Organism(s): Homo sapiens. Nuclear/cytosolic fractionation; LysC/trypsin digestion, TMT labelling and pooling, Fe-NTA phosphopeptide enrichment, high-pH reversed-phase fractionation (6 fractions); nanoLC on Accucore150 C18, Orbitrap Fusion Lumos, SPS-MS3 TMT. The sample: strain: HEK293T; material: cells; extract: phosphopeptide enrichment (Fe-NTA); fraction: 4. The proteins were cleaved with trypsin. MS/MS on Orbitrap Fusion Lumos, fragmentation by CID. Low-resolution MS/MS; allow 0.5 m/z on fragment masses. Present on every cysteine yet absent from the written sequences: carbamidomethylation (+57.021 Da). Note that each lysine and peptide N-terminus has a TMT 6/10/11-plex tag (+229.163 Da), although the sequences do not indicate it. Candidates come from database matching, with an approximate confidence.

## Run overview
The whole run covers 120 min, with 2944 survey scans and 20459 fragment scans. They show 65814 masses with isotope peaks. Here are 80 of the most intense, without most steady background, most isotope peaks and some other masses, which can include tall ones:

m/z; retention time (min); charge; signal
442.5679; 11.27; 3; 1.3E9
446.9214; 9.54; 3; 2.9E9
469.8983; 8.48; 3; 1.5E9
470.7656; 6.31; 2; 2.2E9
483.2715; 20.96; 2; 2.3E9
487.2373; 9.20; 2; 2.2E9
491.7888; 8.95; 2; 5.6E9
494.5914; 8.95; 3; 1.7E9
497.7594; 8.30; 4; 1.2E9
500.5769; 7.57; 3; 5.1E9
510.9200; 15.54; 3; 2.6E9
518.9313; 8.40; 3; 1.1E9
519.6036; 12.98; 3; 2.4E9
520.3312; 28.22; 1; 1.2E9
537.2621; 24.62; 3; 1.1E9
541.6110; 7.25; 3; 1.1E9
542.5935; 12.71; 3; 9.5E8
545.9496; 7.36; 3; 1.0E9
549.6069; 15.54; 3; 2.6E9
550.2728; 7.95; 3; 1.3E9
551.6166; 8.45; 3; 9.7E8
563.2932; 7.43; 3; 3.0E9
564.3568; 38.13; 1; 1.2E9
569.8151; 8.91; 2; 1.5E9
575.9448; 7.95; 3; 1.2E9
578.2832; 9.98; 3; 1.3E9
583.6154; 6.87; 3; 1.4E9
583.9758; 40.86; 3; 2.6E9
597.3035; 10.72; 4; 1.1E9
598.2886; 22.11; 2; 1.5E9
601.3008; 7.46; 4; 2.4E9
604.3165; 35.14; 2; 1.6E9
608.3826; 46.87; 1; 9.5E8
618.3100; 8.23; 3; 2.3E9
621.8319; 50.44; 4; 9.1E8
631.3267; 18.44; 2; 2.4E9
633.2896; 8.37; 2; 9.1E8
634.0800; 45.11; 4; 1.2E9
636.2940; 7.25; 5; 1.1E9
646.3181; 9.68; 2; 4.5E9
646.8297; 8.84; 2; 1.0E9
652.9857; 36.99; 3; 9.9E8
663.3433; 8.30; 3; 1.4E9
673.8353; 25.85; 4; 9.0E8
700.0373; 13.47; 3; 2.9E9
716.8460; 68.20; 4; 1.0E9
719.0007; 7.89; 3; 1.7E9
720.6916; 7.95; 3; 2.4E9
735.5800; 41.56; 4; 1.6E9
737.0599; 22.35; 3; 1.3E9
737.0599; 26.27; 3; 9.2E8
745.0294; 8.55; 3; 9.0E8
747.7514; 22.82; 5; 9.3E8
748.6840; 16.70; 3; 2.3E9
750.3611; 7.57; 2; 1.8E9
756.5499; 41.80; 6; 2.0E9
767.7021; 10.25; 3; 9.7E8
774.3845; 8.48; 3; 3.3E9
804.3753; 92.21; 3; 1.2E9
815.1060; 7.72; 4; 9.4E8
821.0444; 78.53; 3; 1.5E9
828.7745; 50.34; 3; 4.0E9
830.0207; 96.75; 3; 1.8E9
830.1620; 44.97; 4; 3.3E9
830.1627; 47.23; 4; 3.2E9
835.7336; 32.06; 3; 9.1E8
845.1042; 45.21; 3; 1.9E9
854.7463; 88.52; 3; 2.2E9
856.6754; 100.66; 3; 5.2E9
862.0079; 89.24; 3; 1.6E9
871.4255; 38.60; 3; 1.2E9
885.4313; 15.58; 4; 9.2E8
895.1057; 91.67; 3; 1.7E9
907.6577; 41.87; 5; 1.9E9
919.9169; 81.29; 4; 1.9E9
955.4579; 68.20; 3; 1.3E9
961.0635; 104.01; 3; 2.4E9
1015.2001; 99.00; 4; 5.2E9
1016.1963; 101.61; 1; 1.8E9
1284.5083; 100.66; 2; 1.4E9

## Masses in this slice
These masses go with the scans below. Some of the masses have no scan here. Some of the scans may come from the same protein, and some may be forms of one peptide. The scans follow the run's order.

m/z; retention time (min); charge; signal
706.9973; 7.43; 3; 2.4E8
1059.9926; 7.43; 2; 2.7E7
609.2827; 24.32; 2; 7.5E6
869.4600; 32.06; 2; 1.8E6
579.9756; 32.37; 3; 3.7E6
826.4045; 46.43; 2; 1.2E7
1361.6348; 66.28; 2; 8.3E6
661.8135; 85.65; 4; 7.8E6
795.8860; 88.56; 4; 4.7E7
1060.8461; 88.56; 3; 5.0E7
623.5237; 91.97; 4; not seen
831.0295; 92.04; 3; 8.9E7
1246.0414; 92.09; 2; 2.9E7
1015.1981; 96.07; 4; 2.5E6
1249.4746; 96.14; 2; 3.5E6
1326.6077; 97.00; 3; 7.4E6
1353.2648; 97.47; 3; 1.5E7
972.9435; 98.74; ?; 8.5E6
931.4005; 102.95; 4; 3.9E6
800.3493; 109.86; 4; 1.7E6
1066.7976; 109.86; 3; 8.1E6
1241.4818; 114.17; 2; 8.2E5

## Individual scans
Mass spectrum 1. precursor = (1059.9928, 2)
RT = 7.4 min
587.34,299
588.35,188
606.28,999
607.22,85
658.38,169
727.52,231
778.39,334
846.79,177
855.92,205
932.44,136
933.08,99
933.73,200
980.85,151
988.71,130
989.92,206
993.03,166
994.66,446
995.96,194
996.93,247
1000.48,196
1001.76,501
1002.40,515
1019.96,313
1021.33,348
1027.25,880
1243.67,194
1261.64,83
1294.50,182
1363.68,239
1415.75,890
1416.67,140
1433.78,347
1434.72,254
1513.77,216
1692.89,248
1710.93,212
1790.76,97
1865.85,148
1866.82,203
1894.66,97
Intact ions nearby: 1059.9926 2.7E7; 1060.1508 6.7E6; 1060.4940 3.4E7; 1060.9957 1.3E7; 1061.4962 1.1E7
Fragment matches: 606.28 is y5, 778.39 is y7, 1021.33 is y9, 1294.50 is y12, 587.34 is b1, 658.38 is b2, 1513.77 is b10, 1790.76 is b12, 1363.68 is y13-H3PO4, 727.52 is b3-H3PO4, 1000.48 is b6-H3PO4, 1243.67 is b8-H3PO4, 1415.75 is b10-H3PO4, 1692.89 is b12-H3PO4, 607.22 is y5 M+1, 1416.67 is b10-H3PO4 M+1
Best hit: KAS[+79.9663]GSENEGDYNPGR
P(correct): 0.90
Alternatives: KASGS[+79.9663]ENEGDYNPGR (prob. 0.10)
The site of the modification is ambiguous.
Source protein: DNA topoisomerase 2-beta (TOP2B, Q02880)

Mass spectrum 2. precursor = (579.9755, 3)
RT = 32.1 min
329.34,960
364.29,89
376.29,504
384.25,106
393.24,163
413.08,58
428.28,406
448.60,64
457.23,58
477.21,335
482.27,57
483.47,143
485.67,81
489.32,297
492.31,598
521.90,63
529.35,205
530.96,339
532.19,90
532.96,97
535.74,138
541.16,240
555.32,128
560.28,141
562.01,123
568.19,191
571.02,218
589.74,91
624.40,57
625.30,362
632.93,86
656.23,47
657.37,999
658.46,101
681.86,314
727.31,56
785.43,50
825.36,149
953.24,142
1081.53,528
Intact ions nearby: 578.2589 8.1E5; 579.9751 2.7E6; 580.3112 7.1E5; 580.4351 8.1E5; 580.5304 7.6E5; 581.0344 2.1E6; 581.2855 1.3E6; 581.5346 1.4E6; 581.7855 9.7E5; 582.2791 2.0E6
Fragment matches: 376.29 is y1, 489.32 is y2, 560.28 is y3, 657.37 is y4, 329.34 is y4^2, 785.43 is y5, 393.24 is y5^2, 457.23 is y6^2, 521.90 is y7^2, 825.36 is b5, 413.08 is b5^2, 953.24 is b6, 477.21 is b6^2, 1081.53 is b7, 541.16 is b7^2, 589.74 is b8^2, 625.30 is b9^2, 681.86 is b10^2, 727.31 is b5-H3PO4, 364.29 is b5-H3PO4^2, 428.28 is b6-H3PO4^2, 492.31 is b7-H3PO4^2, 632.93 is b10-H3PO4^2, 658.46 is y4 M+1
Best hit: AVS[+79.9663]EEQQPALK
P(correct): 0.99
Source protein: ATP-binding cassette sub-family F member 1 (ABCF1, Q8NE71)

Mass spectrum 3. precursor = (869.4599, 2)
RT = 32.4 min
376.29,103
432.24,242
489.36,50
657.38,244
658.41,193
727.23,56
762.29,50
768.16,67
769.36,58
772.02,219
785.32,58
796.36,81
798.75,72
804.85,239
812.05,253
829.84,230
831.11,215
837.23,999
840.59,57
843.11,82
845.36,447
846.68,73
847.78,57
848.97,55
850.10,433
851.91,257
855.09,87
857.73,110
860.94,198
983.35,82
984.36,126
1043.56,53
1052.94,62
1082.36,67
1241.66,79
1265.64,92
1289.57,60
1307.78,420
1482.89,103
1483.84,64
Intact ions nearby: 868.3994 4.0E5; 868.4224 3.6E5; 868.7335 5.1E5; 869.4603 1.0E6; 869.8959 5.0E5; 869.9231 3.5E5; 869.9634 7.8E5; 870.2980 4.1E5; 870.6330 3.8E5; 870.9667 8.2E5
Same neutral mass as scan 2, at another charge and at about the same time. The peaks in common include that scan's y1, y2, y4 and y5.
Fragment matches: 376.29 is y1, 489.36 is y2, 657.38 is y4, 785.32 is y5, 727.23 is b5-H3PO4, 983.35 is b7-H3PO4
Best hit: AVS[+79.9663]EEQQPALK
P(correct): 0.90
Source protein: ATP-binding cassette sub-family F member 1 (ABCF1, Q8NE71)

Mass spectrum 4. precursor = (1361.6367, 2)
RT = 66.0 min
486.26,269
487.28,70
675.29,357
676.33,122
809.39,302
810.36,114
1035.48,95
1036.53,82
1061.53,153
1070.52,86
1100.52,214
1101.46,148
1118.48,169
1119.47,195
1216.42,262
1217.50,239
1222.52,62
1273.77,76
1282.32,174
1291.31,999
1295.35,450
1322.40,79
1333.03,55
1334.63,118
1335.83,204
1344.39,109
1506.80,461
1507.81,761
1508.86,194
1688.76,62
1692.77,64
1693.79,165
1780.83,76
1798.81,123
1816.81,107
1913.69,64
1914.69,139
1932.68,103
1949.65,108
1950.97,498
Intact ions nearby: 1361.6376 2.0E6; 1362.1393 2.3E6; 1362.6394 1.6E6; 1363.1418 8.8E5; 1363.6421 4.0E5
Fragment matches: 675.29 is y4, 1216.42 is y9, 1816.81 is y14, 1913.69 is y15, 1070.52 is y17^2, 1119.47 is y18^2, 486.26 is b2, 809.39 is b5, 1035.48 is b7, 1334.63 is b9, 1506.80 is b11, 1692.77 is b13, 1061.53 is y8-H3PO4, 1118.48 is y9-H3PO4, 1798.81 is y14-H2O, 487.28 is b2 M+1, 676.33 is y4 M+1, 810.36 is b5 M+1, 1217.50 is y9 M+1
Best hit: QQPPEPEWIGDGESTS[+79.9663]PSDK
P(correct): 0.75
Alternatives: QQPPEPEWIGDGES[+79.9663]TSPSDK (prob. 0.10); QQPPEPEWIGDGEST[+79.9663]SPSDK (prob. 0.05)
The site of the modification is ambiguous.
Source protein: ATP-binding cassette sub-family F member 1 (ABCF1, Q8NE71)

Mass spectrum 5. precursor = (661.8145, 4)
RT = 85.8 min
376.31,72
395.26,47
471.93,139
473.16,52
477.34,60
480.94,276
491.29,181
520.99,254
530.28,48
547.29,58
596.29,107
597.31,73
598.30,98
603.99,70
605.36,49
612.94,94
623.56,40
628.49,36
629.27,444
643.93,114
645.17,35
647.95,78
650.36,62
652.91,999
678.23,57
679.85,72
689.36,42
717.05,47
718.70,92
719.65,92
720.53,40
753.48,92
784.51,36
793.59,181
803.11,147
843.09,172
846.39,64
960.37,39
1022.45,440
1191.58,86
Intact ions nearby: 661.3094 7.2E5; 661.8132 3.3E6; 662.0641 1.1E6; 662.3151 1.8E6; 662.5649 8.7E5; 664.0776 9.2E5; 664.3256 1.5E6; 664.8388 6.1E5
Fragment matches: 376.31 is y1, 491.29 is y2, 960.37 is y7, 480.94 is y7^2, 530.28 is y8^2, 603.99 is y9^2, 678.23 is b4, 719.65 is b11^2, 793.59 is b12^2, 843.09 is b13^2, 846.39 is y6-NH3, 717.05 is y11-H2O^2, 547.29 is b3-H2O, 784.51 is b12-H2O^2, 650.36 is a4
Best hit: AS[+79.9663]PITNDGEDEFVPSDGLDK
P(correct): 0.45
Alternatives: ASPITNDGEDEFVPS[+79.9663]DGLDK (prob. 0.25); ASPIT[+79.9663]NDGEDEFVPSDGLDK (prob. 0.20)
The site of the modification is ambiguous.
Source protein: DNA topoisomerase 2-beta (TOP2B, Q02880)

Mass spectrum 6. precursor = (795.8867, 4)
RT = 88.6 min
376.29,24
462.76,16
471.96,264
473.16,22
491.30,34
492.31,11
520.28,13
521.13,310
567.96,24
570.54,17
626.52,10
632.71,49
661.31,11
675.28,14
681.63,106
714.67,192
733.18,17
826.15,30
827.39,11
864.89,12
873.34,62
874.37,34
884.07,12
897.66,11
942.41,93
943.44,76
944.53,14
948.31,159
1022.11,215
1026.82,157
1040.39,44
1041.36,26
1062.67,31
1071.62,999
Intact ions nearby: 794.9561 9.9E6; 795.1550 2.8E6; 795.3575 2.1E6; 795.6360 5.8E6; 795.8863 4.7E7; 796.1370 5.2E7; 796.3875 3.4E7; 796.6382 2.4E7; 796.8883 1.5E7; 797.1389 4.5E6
Fragment matches: 376.29 is y1, 491.30 is y2, 1040.39 is y7, 567.96 is b6^2, 826.15 is b11^2, 948.31 is b13^2, 942.41 is y7-H3PO4, 471.96 is y7-H3PO4^2, 521.13 is y7^2 or y8-H3PO4^2, 492.31 is y2 M+1, 1041.36 is y7 M+1
Best hit: VKAS[+79.9663]PITNDGEDEFVPS[+79.9663]DGLDK
P(correct): 0.95
Source protein: DNA topoisomerase 2-beta (TOP2B, Q02880)

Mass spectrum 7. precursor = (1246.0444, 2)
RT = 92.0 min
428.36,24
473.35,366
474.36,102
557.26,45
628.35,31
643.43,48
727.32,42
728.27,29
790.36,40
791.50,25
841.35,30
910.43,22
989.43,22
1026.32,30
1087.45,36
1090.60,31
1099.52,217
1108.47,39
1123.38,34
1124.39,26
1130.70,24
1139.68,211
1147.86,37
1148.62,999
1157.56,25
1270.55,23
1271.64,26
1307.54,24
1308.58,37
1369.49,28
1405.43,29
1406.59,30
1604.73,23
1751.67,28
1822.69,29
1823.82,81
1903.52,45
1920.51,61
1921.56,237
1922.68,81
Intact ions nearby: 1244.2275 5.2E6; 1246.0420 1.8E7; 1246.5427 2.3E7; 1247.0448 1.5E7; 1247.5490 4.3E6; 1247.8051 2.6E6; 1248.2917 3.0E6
Fragment matches: 473.35 is y2, 643.43 is y4, 790.36 is y5, 428.36 is b2, 557.26 is b3, 628.35 is b4, 727.32 is b5, 841.35 is b6, 1123.38 is b8, 1405.43 is b10, 1270.55 is y9-H3PO4, 910.43 is b7-H3PO4, 1307.54 is b10-H3PO4, 474.36 is y2 M+1, 791.50 is y5 M+1, 1124.39 is b8 M+1, 1406.59 is b10 M+1
Best hit: VVEAVNS[+79.9663]DS[+79.9663]DS[+79.9663]EFGIPK
P(correct): 0.98
Source protein: DNA topoisomerase 2-beta (TOP2B, Q02880)

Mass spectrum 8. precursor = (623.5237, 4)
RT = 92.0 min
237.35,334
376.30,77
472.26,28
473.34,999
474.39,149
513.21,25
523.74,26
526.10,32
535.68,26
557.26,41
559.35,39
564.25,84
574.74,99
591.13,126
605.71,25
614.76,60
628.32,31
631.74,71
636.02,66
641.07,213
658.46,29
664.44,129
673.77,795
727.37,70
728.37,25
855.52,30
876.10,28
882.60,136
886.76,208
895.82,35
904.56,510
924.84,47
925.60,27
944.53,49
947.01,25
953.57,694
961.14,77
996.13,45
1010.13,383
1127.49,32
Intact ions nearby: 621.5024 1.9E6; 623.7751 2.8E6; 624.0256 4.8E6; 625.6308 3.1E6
The same neutral mass as scan 7, at another charge and at about the same time. Recurring here: scan 7's b3, b4, b5 and y2.
Fragment matches: 376.30 is y1, 473.34 is y2, 237.35 is y2^2, 882.60 is y12^2, 557.26 is b3, 628.32 is b4, 727.37 is b5, 924.84 is b13^2, 953.57 is b14^2, 1010.13 is b15^2, 636.02 is y9-H3PO4^2, 513.21 is b8-H3PO4^2, 876.10 is b13-H3PO4^2, 904.56 is b14-H3PO4^2, 944.53 is b14-H2O^2, 961.14 is b15-H3PO4^2, 474.39 is y2 M+1, 728.37 is b5 M+1
Best hit: VVEAVNS[+79.9663]DS[+79.9663]DS[+79.9663]EFGIPK
P(correct): 0.85
Alternatives: another sequence or form (prob. 0.15)
Source protein: DNA topoisomerase 2-beta (TOP2B, Q02880)

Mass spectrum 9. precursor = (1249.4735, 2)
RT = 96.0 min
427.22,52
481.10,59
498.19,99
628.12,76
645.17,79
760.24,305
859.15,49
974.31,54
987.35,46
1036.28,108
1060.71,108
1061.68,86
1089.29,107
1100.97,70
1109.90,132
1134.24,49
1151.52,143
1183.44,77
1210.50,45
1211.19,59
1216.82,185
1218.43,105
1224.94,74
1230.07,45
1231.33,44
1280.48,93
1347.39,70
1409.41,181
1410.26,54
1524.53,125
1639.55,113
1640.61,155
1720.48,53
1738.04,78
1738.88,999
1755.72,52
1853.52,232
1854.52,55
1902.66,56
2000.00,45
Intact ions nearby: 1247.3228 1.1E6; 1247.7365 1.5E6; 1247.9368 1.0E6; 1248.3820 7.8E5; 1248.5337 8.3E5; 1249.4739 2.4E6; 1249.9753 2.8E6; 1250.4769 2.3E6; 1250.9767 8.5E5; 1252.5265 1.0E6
Fragment matches: 427.22 is y3, 498.19 is y4, 645.17 is y5, 760.24 is y6, 859.15 is y7, 974.31 is y8, 1089.29 is y9, 1218.43 is y10, 1347.39 is y11, 1151.52 is b7, 1280.48 is b8, 1409.41 is b9, 1524.53 is b10, 1639.55 is b11, 1738.88 is b12, 1853.52 is b13, 481.10 is y4-NH3, 628.12 is y5-NH3, 1720.48 is b12-H2O, 1410.26 is b9 M+1, 1854.52 is b13 M+1
Best hit: Y[+79.9663]FAESDEEEDDVDFAM[+15.9949]FN
P(correct): 0.65
Alternatives: YFAES[+79.9663]DEEEDDVDFAM[+15.9949]FN (prob. 0.35)
The site of the modification is ambiguous.
Source protein: DNA topoisomerase 2-beta (TOP2B, Q02880)

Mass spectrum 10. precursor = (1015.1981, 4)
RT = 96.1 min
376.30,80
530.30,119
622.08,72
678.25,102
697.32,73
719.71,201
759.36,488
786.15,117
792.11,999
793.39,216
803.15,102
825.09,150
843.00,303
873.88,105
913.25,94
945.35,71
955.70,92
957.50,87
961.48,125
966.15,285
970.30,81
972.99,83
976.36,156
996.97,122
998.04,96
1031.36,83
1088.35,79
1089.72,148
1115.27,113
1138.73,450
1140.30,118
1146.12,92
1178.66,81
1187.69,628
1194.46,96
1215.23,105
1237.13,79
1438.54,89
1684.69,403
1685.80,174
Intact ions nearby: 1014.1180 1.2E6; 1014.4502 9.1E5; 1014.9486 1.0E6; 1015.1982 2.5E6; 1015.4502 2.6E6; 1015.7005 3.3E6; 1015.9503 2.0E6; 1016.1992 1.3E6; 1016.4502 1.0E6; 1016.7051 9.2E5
Fragment matches: 376.30 is y1, 530.30 is y3, 697.32 is y4, 945.35 is y6, 913.25 is y11^2, 1187.69 is y16^2, 792.11 is y16^3, 1237.13 is y17^2, 825.09 is y17^3, 955.70 is y20^3, 678.25 is b4, 1194.46 is b9, 1438.54 is b11, 719.71 is b11^2, 793.39 is b12^2, 1684.69 is b13, 1178.66 is y16-H2O^2, 1138.73 is y16-H3PO4^2 or y15^2, 1685.80 is b13 M+1
Best hit: AS[+79.9663]PITNDGEDEFVPS[+79.9663]DGLDKDEYTFS[+79.9663]PGK
P(correct): 0.55
Alternatives: AS[+79.9663]PITNDGEDEFVPSDGLDKDEYT[+79.9663]FS[+79.9663]PGK (prob. 0.15); AS[+79.9663]PITNDGEDEFVPSDGLDKDEY[+79.9663]TFS[+79.9663]PGK (prob. 0.10); another sequence or form (prob. 0.20)
The site of the modification is ambiguous.
Source protein: DNA topoisomerase 2-beta (TOP2B, Q02880), if the peptide is right

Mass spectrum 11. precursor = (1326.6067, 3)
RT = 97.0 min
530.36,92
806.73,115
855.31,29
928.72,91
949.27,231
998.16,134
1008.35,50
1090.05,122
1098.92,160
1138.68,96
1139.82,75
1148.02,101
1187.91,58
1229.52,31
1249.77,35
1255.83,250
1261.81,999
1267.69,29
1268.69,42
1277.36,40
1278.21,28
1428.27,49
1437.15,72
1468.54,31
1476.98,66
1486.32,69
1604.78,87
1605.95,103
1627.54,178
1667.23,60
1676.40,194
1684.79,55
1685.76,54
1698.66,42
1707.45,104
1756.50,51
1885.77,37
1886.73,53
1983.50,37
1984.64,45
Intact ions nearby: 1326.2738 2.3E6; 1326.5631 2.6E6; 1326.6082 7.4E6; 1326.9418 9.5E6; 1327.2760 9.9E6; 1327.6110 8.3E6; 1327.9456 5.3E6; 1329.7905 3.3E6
Fragment matches: 530.36 is y3, 855.31 is y10^2, 998.16 is y13^2, 928.72 is b7, 1229.52 is b10, 1604.78 is b13, 806.73 is y10-H3PO4^2, 949.27 is y13-H3PO4^2, 1090.05 is y15-H3PO4^2, 1138.68 is y16-H3PO4^2, 1261.81 is y18-H3PO4^2, 1476.98 is y22-H3PO4^2, 1698.66 is y26-H3PO4^2, 1684.79 is b14-NH3, 1885.77 is b16-H3PO4, 1468.54 is b23-H3PO4^2, 1605.95 is b13 M+1, 1685.76 is b14-NH3 M+1, 1886.73 is b16-H3PO4 M+1
Best hit: ASPITNDGEDEFVPS[+79.9663]DGLDKDEYTFS[+79.9663]PGK
P(correct): 0.60
Alternatives: AS[+79.9663]PITNDGEDEFVPSDGLDKDEYTFS[+79.9663]PGK (prob. 0.20); ASPITNDGEDEFVPS[+79.9663]DGLDKDEYT[+79.9663]FSPGK (prob. 0.05); another sequence or form (prob. 0.15)
The site of the modification is ambiguous.
Source protein: DNA topoisomerase 2-beta (TOP2B, Q02880)

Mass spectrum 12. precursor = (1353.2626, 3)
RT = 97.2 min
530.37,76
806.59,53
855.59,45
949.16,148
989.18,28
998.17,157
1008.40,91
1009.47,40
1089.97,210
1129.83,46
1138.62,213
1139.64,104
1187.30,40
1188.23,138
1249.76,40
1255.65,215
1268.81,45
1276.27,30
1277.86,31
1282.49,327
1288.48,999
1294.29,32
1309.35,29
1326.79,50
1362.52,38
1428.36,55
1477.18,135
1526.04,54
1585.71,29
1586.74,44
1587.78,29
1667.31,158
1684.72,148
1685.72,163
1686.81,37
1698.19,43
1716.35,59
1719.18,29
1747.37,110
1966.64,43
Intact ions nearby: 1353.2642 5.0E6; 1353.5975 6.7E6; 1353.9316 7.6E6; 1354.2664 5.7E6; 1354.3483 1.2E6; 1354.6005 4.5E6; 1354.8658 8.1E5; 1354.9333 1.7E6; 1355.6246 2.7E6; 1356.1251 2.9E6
Fragment matches: 530.37 is y3, 855.59 is y10^2, 998.17 is y13^2, 1526.04 is y22^2, 1747.37 is y26^2, 1008.40 is b7, 1309.35 is b10, 1585.71 is b12, 1684.72 is b13, 806.59 is y10-H3PO4^2, 949.16 is y13-H3PO4^2, 1089.97 is y15-H3PO4^2, 1138.62 is y16-H3PO4^2, 1477.18 is y22-H3PO4^2, 1698.19 is y26-H3PO4^2, 1586.74 is b13-H3PO4, 1362.52 is b21-H3PO4^2, 1009.47 is b7 M+1, 1587.78 is b13-H3PO4 M+1, 1685.72 is b13 M+1
Best hit: AS[+79.9663]PITNDGEDEFVPS[+79.9663]DGLDKDEYTFS[+79.9663]PGK
P(correct): 0.70
Alternatives: AS[+79.9663]PITNDGEDEFVPS[+79.9663]DGLDKDEYT[+79.9663]FSPGK (prob. 0.05); ASPIT[+79.9663]NDGEDEFVPS[+79.9663]DGLDKDEYTFS[+79.9663]PGK (prob. 0.05); another sequence or form (prob. 0.20)
The site of the modification is ambiguous.
Source protein: DNA topoisomerase 2-beta (TOP2B, Q02880)

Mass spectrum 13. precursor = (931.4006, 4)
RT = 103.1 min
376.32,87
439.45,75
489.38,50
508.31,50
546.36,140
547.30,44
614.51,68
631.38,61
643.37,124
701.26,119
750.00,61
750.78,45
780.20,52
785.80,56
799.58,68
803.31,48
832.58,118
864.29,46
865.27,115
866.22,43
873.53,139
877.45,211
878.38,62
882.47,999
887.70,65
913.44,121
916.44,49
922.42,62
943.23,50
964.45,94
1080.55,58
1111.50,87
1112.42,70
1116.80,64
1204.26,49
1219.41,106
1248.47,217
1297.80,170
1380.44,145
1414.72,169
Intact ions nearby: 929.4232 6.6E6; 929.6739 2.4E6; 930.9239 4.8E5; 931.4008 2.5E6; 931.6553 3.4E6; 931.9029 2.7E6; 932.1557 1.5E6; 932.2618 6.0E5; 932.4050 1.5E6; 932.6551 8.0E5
Fragment matches: nothing assigned
Best hit: no peptide assigned

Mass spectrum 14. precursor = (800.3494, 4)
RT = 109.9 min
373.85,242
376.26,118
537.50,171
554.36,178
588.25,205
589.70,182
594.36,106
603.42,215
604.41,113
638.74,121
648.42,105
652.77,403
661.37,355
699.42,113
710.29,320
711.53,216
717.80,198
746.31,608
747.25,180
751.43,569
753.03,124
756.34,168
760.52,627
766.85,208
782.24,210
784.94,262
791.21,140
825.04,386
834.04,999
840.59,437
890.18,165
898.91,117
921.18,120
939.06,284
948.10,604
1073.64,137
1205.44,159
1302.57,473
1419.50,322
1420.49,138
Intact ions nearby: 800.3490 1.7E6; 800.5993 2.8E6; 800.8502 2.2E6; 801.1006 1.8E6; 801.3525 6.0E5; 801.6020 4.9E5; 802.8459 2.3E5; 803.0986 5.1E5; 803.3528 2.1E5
Fragment matches: 746.31 is y6, 373.85 is y6^2, 1073.64 is y9, 537.50 is y9^2, 760.52 is y13^2, 834.04 is y14^2, 948.10 is y16^2, 1205.44 is b8, 603.42 is b8^2, 652.77 is b9^2, 1419.50 is b10, 710.29 is b10^2, 766.85 is b11^2, 840.59 is b12^2, 648.42 is y6-H3PO4, 751.43 is y13-H2O^2, 784.94 is y14-H3PO4^2, 825.04 is y14-H2O^2, 898.91 is y16-H3PO4^2, 939.06 is y16-H2O^2, 554.36 is b8-H3PO4^2, 791.21 is b12-H3PO4^2, 747.25 is y6 M+1, 1420.49 is b10 M+1
Best hit: TS[+79.9663]FDQDSDVDIFPSDFPTEPPS[+79.9663]LPR
P(correct): 0.60
Alternatives: TSFDQDS[+79.9663]DVDIFPSDFPTEPPS[+79.9663]LPR (prob. 0.20); T[+79.9663]SFDQDSDVDIFPSDFPTEPPS[+79.9663]LPR (prob. 0.10)
The site of the modification is ambiguous.
Source protein: DNA topoisomerase 2-beta (TOP2B, Q02880)

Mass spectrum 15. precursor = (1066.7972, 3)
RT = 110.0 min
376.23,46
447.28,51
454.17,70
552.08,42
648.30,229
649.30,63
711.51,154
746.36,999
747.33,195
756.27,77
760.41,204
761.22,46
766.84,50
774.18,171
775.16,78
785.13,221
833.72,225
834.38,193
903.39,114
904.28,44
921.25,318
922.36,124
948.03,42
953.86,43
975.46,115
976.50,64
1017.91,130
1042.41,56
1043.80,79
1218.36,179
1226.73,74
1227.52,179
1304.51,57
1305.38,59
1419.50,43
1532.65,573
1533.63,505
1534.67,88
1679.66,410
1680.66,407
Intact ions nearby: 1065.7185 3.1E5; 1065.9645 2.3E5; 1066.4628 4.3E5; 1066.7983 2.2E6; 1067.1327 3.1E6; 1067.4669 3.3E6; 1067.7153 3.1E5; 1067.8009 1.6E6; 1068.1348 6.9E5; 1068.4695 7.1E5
Fragment matches: 552.08 is y4, 746.36 is y6, 760.41 is y13^2, 833.72 is y14^2, 948.03 is y16^2, 1304.51 is b9, 1419.50 is b10, 1532.65 is b11, 766.84 is b11^2, 1679.66 is b12, 454.17 is y4-H3PO4, 648.30 is y6-H3PO4, 975.46 is y9-H3PO4, 711.51 is y13-H3PO4^2, 785.13 is y14-H3PO4^2, 1218.36 is b19-H2O^2, 1226.73 is b20-H3PO4^2, 747.33 is y6 M+1, 1305.38 is b9 M+1, 1533.63 is b11 M+1, 1680.66 is b12 M+1
Best hit: TSFDQDS[+79.9663]DVDIFPSDFPTEPPS[+79.9663]LPR
P(correct): 0.45
Alternatives: TS[+79.9663]FDQDSDVDIFPSDFPTEPPS[+79.9663]LPR (prob. 0.30); T[+79.9663]SFDQDSDVDIFPSDFPTEPPS[+79.9663]LPR (prob. 0.10)
The site of the modification is ambiguous.
Source protein: DNA topoisomerase 2-beta (TOP2B, Q02880)

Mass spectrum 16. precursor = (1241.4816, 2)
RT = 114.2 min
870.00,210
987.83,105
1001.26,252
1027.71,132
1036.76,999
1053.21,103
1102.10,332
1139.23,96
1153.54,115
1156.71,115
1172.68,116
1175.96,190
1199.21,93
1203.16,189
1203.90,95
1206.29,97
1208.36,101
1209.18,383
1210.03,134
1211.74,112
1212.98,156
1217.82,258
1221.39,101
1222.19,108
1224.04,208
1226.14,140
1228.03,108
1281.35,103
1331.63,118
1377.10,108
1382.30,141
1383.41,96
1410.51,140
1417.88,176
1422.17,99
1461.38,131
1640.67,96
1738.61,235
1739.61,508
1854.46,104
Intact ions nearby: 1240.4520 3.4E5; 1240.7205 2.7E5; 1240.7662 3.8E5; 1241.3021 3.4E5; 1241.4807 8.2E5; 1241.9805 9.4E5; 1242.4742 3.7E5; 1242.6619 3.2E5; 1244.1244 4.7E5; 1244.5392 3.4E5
Fragment matches: 1331.63 is y11, 1738.61 is b12, 1640.67 is b12-H3PO4
Best hit: YFAES[+79.9663]DEEEDDVDFAMFN
P(correct): 0.60
Alternatives: another sequence or form (prob. 0.40)
Source protein: DNA topoisomerase 2-beta (TOP2B, Q02880), if the peptide is right

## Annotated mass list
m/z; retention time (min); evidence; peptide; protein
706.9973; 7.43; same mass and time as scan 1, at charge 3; KAS[+79.9663]GSENEGDYNPGR (site uncertain); TOP2B
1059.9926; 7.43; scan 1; KAS[+79.9663]GSENEGDYNPGR (site uncertain); TOP2B
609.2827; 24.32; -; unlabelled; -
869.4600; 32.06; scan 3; AVS[+79.9663]EEQQPALK; ABCF1
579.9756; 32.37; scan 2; AVS[+79.9663]EEQQPALK; ABCF1
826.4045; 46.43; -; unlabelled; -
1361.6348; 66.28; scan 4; QQPPEPEWIGDGESTS[+79.9663]PSDK (site uncertain); ABCF1
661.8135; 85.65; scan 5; AS[+79.9663]PITNDGEDEFVPSDGLDK (site uncertain); TOP2B
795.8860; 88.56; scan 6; VKAS[+79.9663]PITNDGEDEFVPS[+79.9663]DGLDK; TOP2B
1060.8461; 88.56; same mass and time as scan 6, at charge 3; VKAS[+79.9663]PITNDGEDEFVPS[+79.9663]DGLDK; TOP2B
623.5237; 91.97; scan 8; VVEAVNS[+79.9663]DS[+79.9663]DS[+79.9663]EFGIPK; TOP2B
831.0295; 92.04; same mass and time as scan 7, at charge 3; VVEAVNS[+79.9663]DS[+79.9663]DS[+79.9663]EFGIPK; TOP2B
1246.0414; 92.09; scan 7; VVEAVNS[+79.9663]DS[+79.9663]DS[+79.9663]EFGIPK; TOP2B
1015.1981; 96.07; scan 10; AS[+79.9663]PITNDGEDEFVPS[+79.9663]DGLDKDEYTFS[+79.9663]PGK (uncertain); TOP2B, if the peptide is right
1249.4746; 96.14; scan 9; Y[+79.9663]FAESDEEEDDVDFAM[+15.9949]FN (site uncertain); TOP2B
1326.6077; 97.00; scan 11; ASPITNDGEDEFVPS[+79.9663]DGLDKDEYTFS[+79.9663]PGK (site uncertain); TOP2B
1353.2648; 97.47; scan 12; AS[+79.9663]PITNDGEDEFVPS[+79.9663]DGLDKDEYTFS[+79.9663]PGK (site uncertain); TOP2B
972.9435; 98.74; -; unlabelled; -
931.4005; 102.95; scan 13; unlabelled; -
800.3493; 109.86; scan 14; TS[+79.9663]FDQDSDVDIFPSDFPTEPPS[+79.9663]LPR (site uncertain); TOP2B
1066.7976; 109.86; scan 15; TSFDQDS[+79.9663]DVDIFPSDFPTEPPS[+79.9663]LPR (site uncertain); TOP2B
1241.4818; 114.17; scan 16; YFAES[+79.9663]DEEEDDVDFAMFN (uncertain); TOP2B, if the peptide is right

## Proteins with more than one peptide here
- Scans 1, 5, 6, 7, 8, 9, 11, 12, 14 and 15: 7 peptides of DNA topoisomerase 2-beta (TOP2B, Q02880). These scans cover residues 1397-1427, 1516-1532, 1548-1562, 1575-1599 and 1609-1626 of its 1626 residues. Scans 10 and 16 may belong here too.
- Scans 2, 3 and 4: 2 peptides of ATP-binding cassette sub-family F member 1 (ABCF1, Q8NE71). These scans cover residues 7-26 and 164-174 of its 845 residues.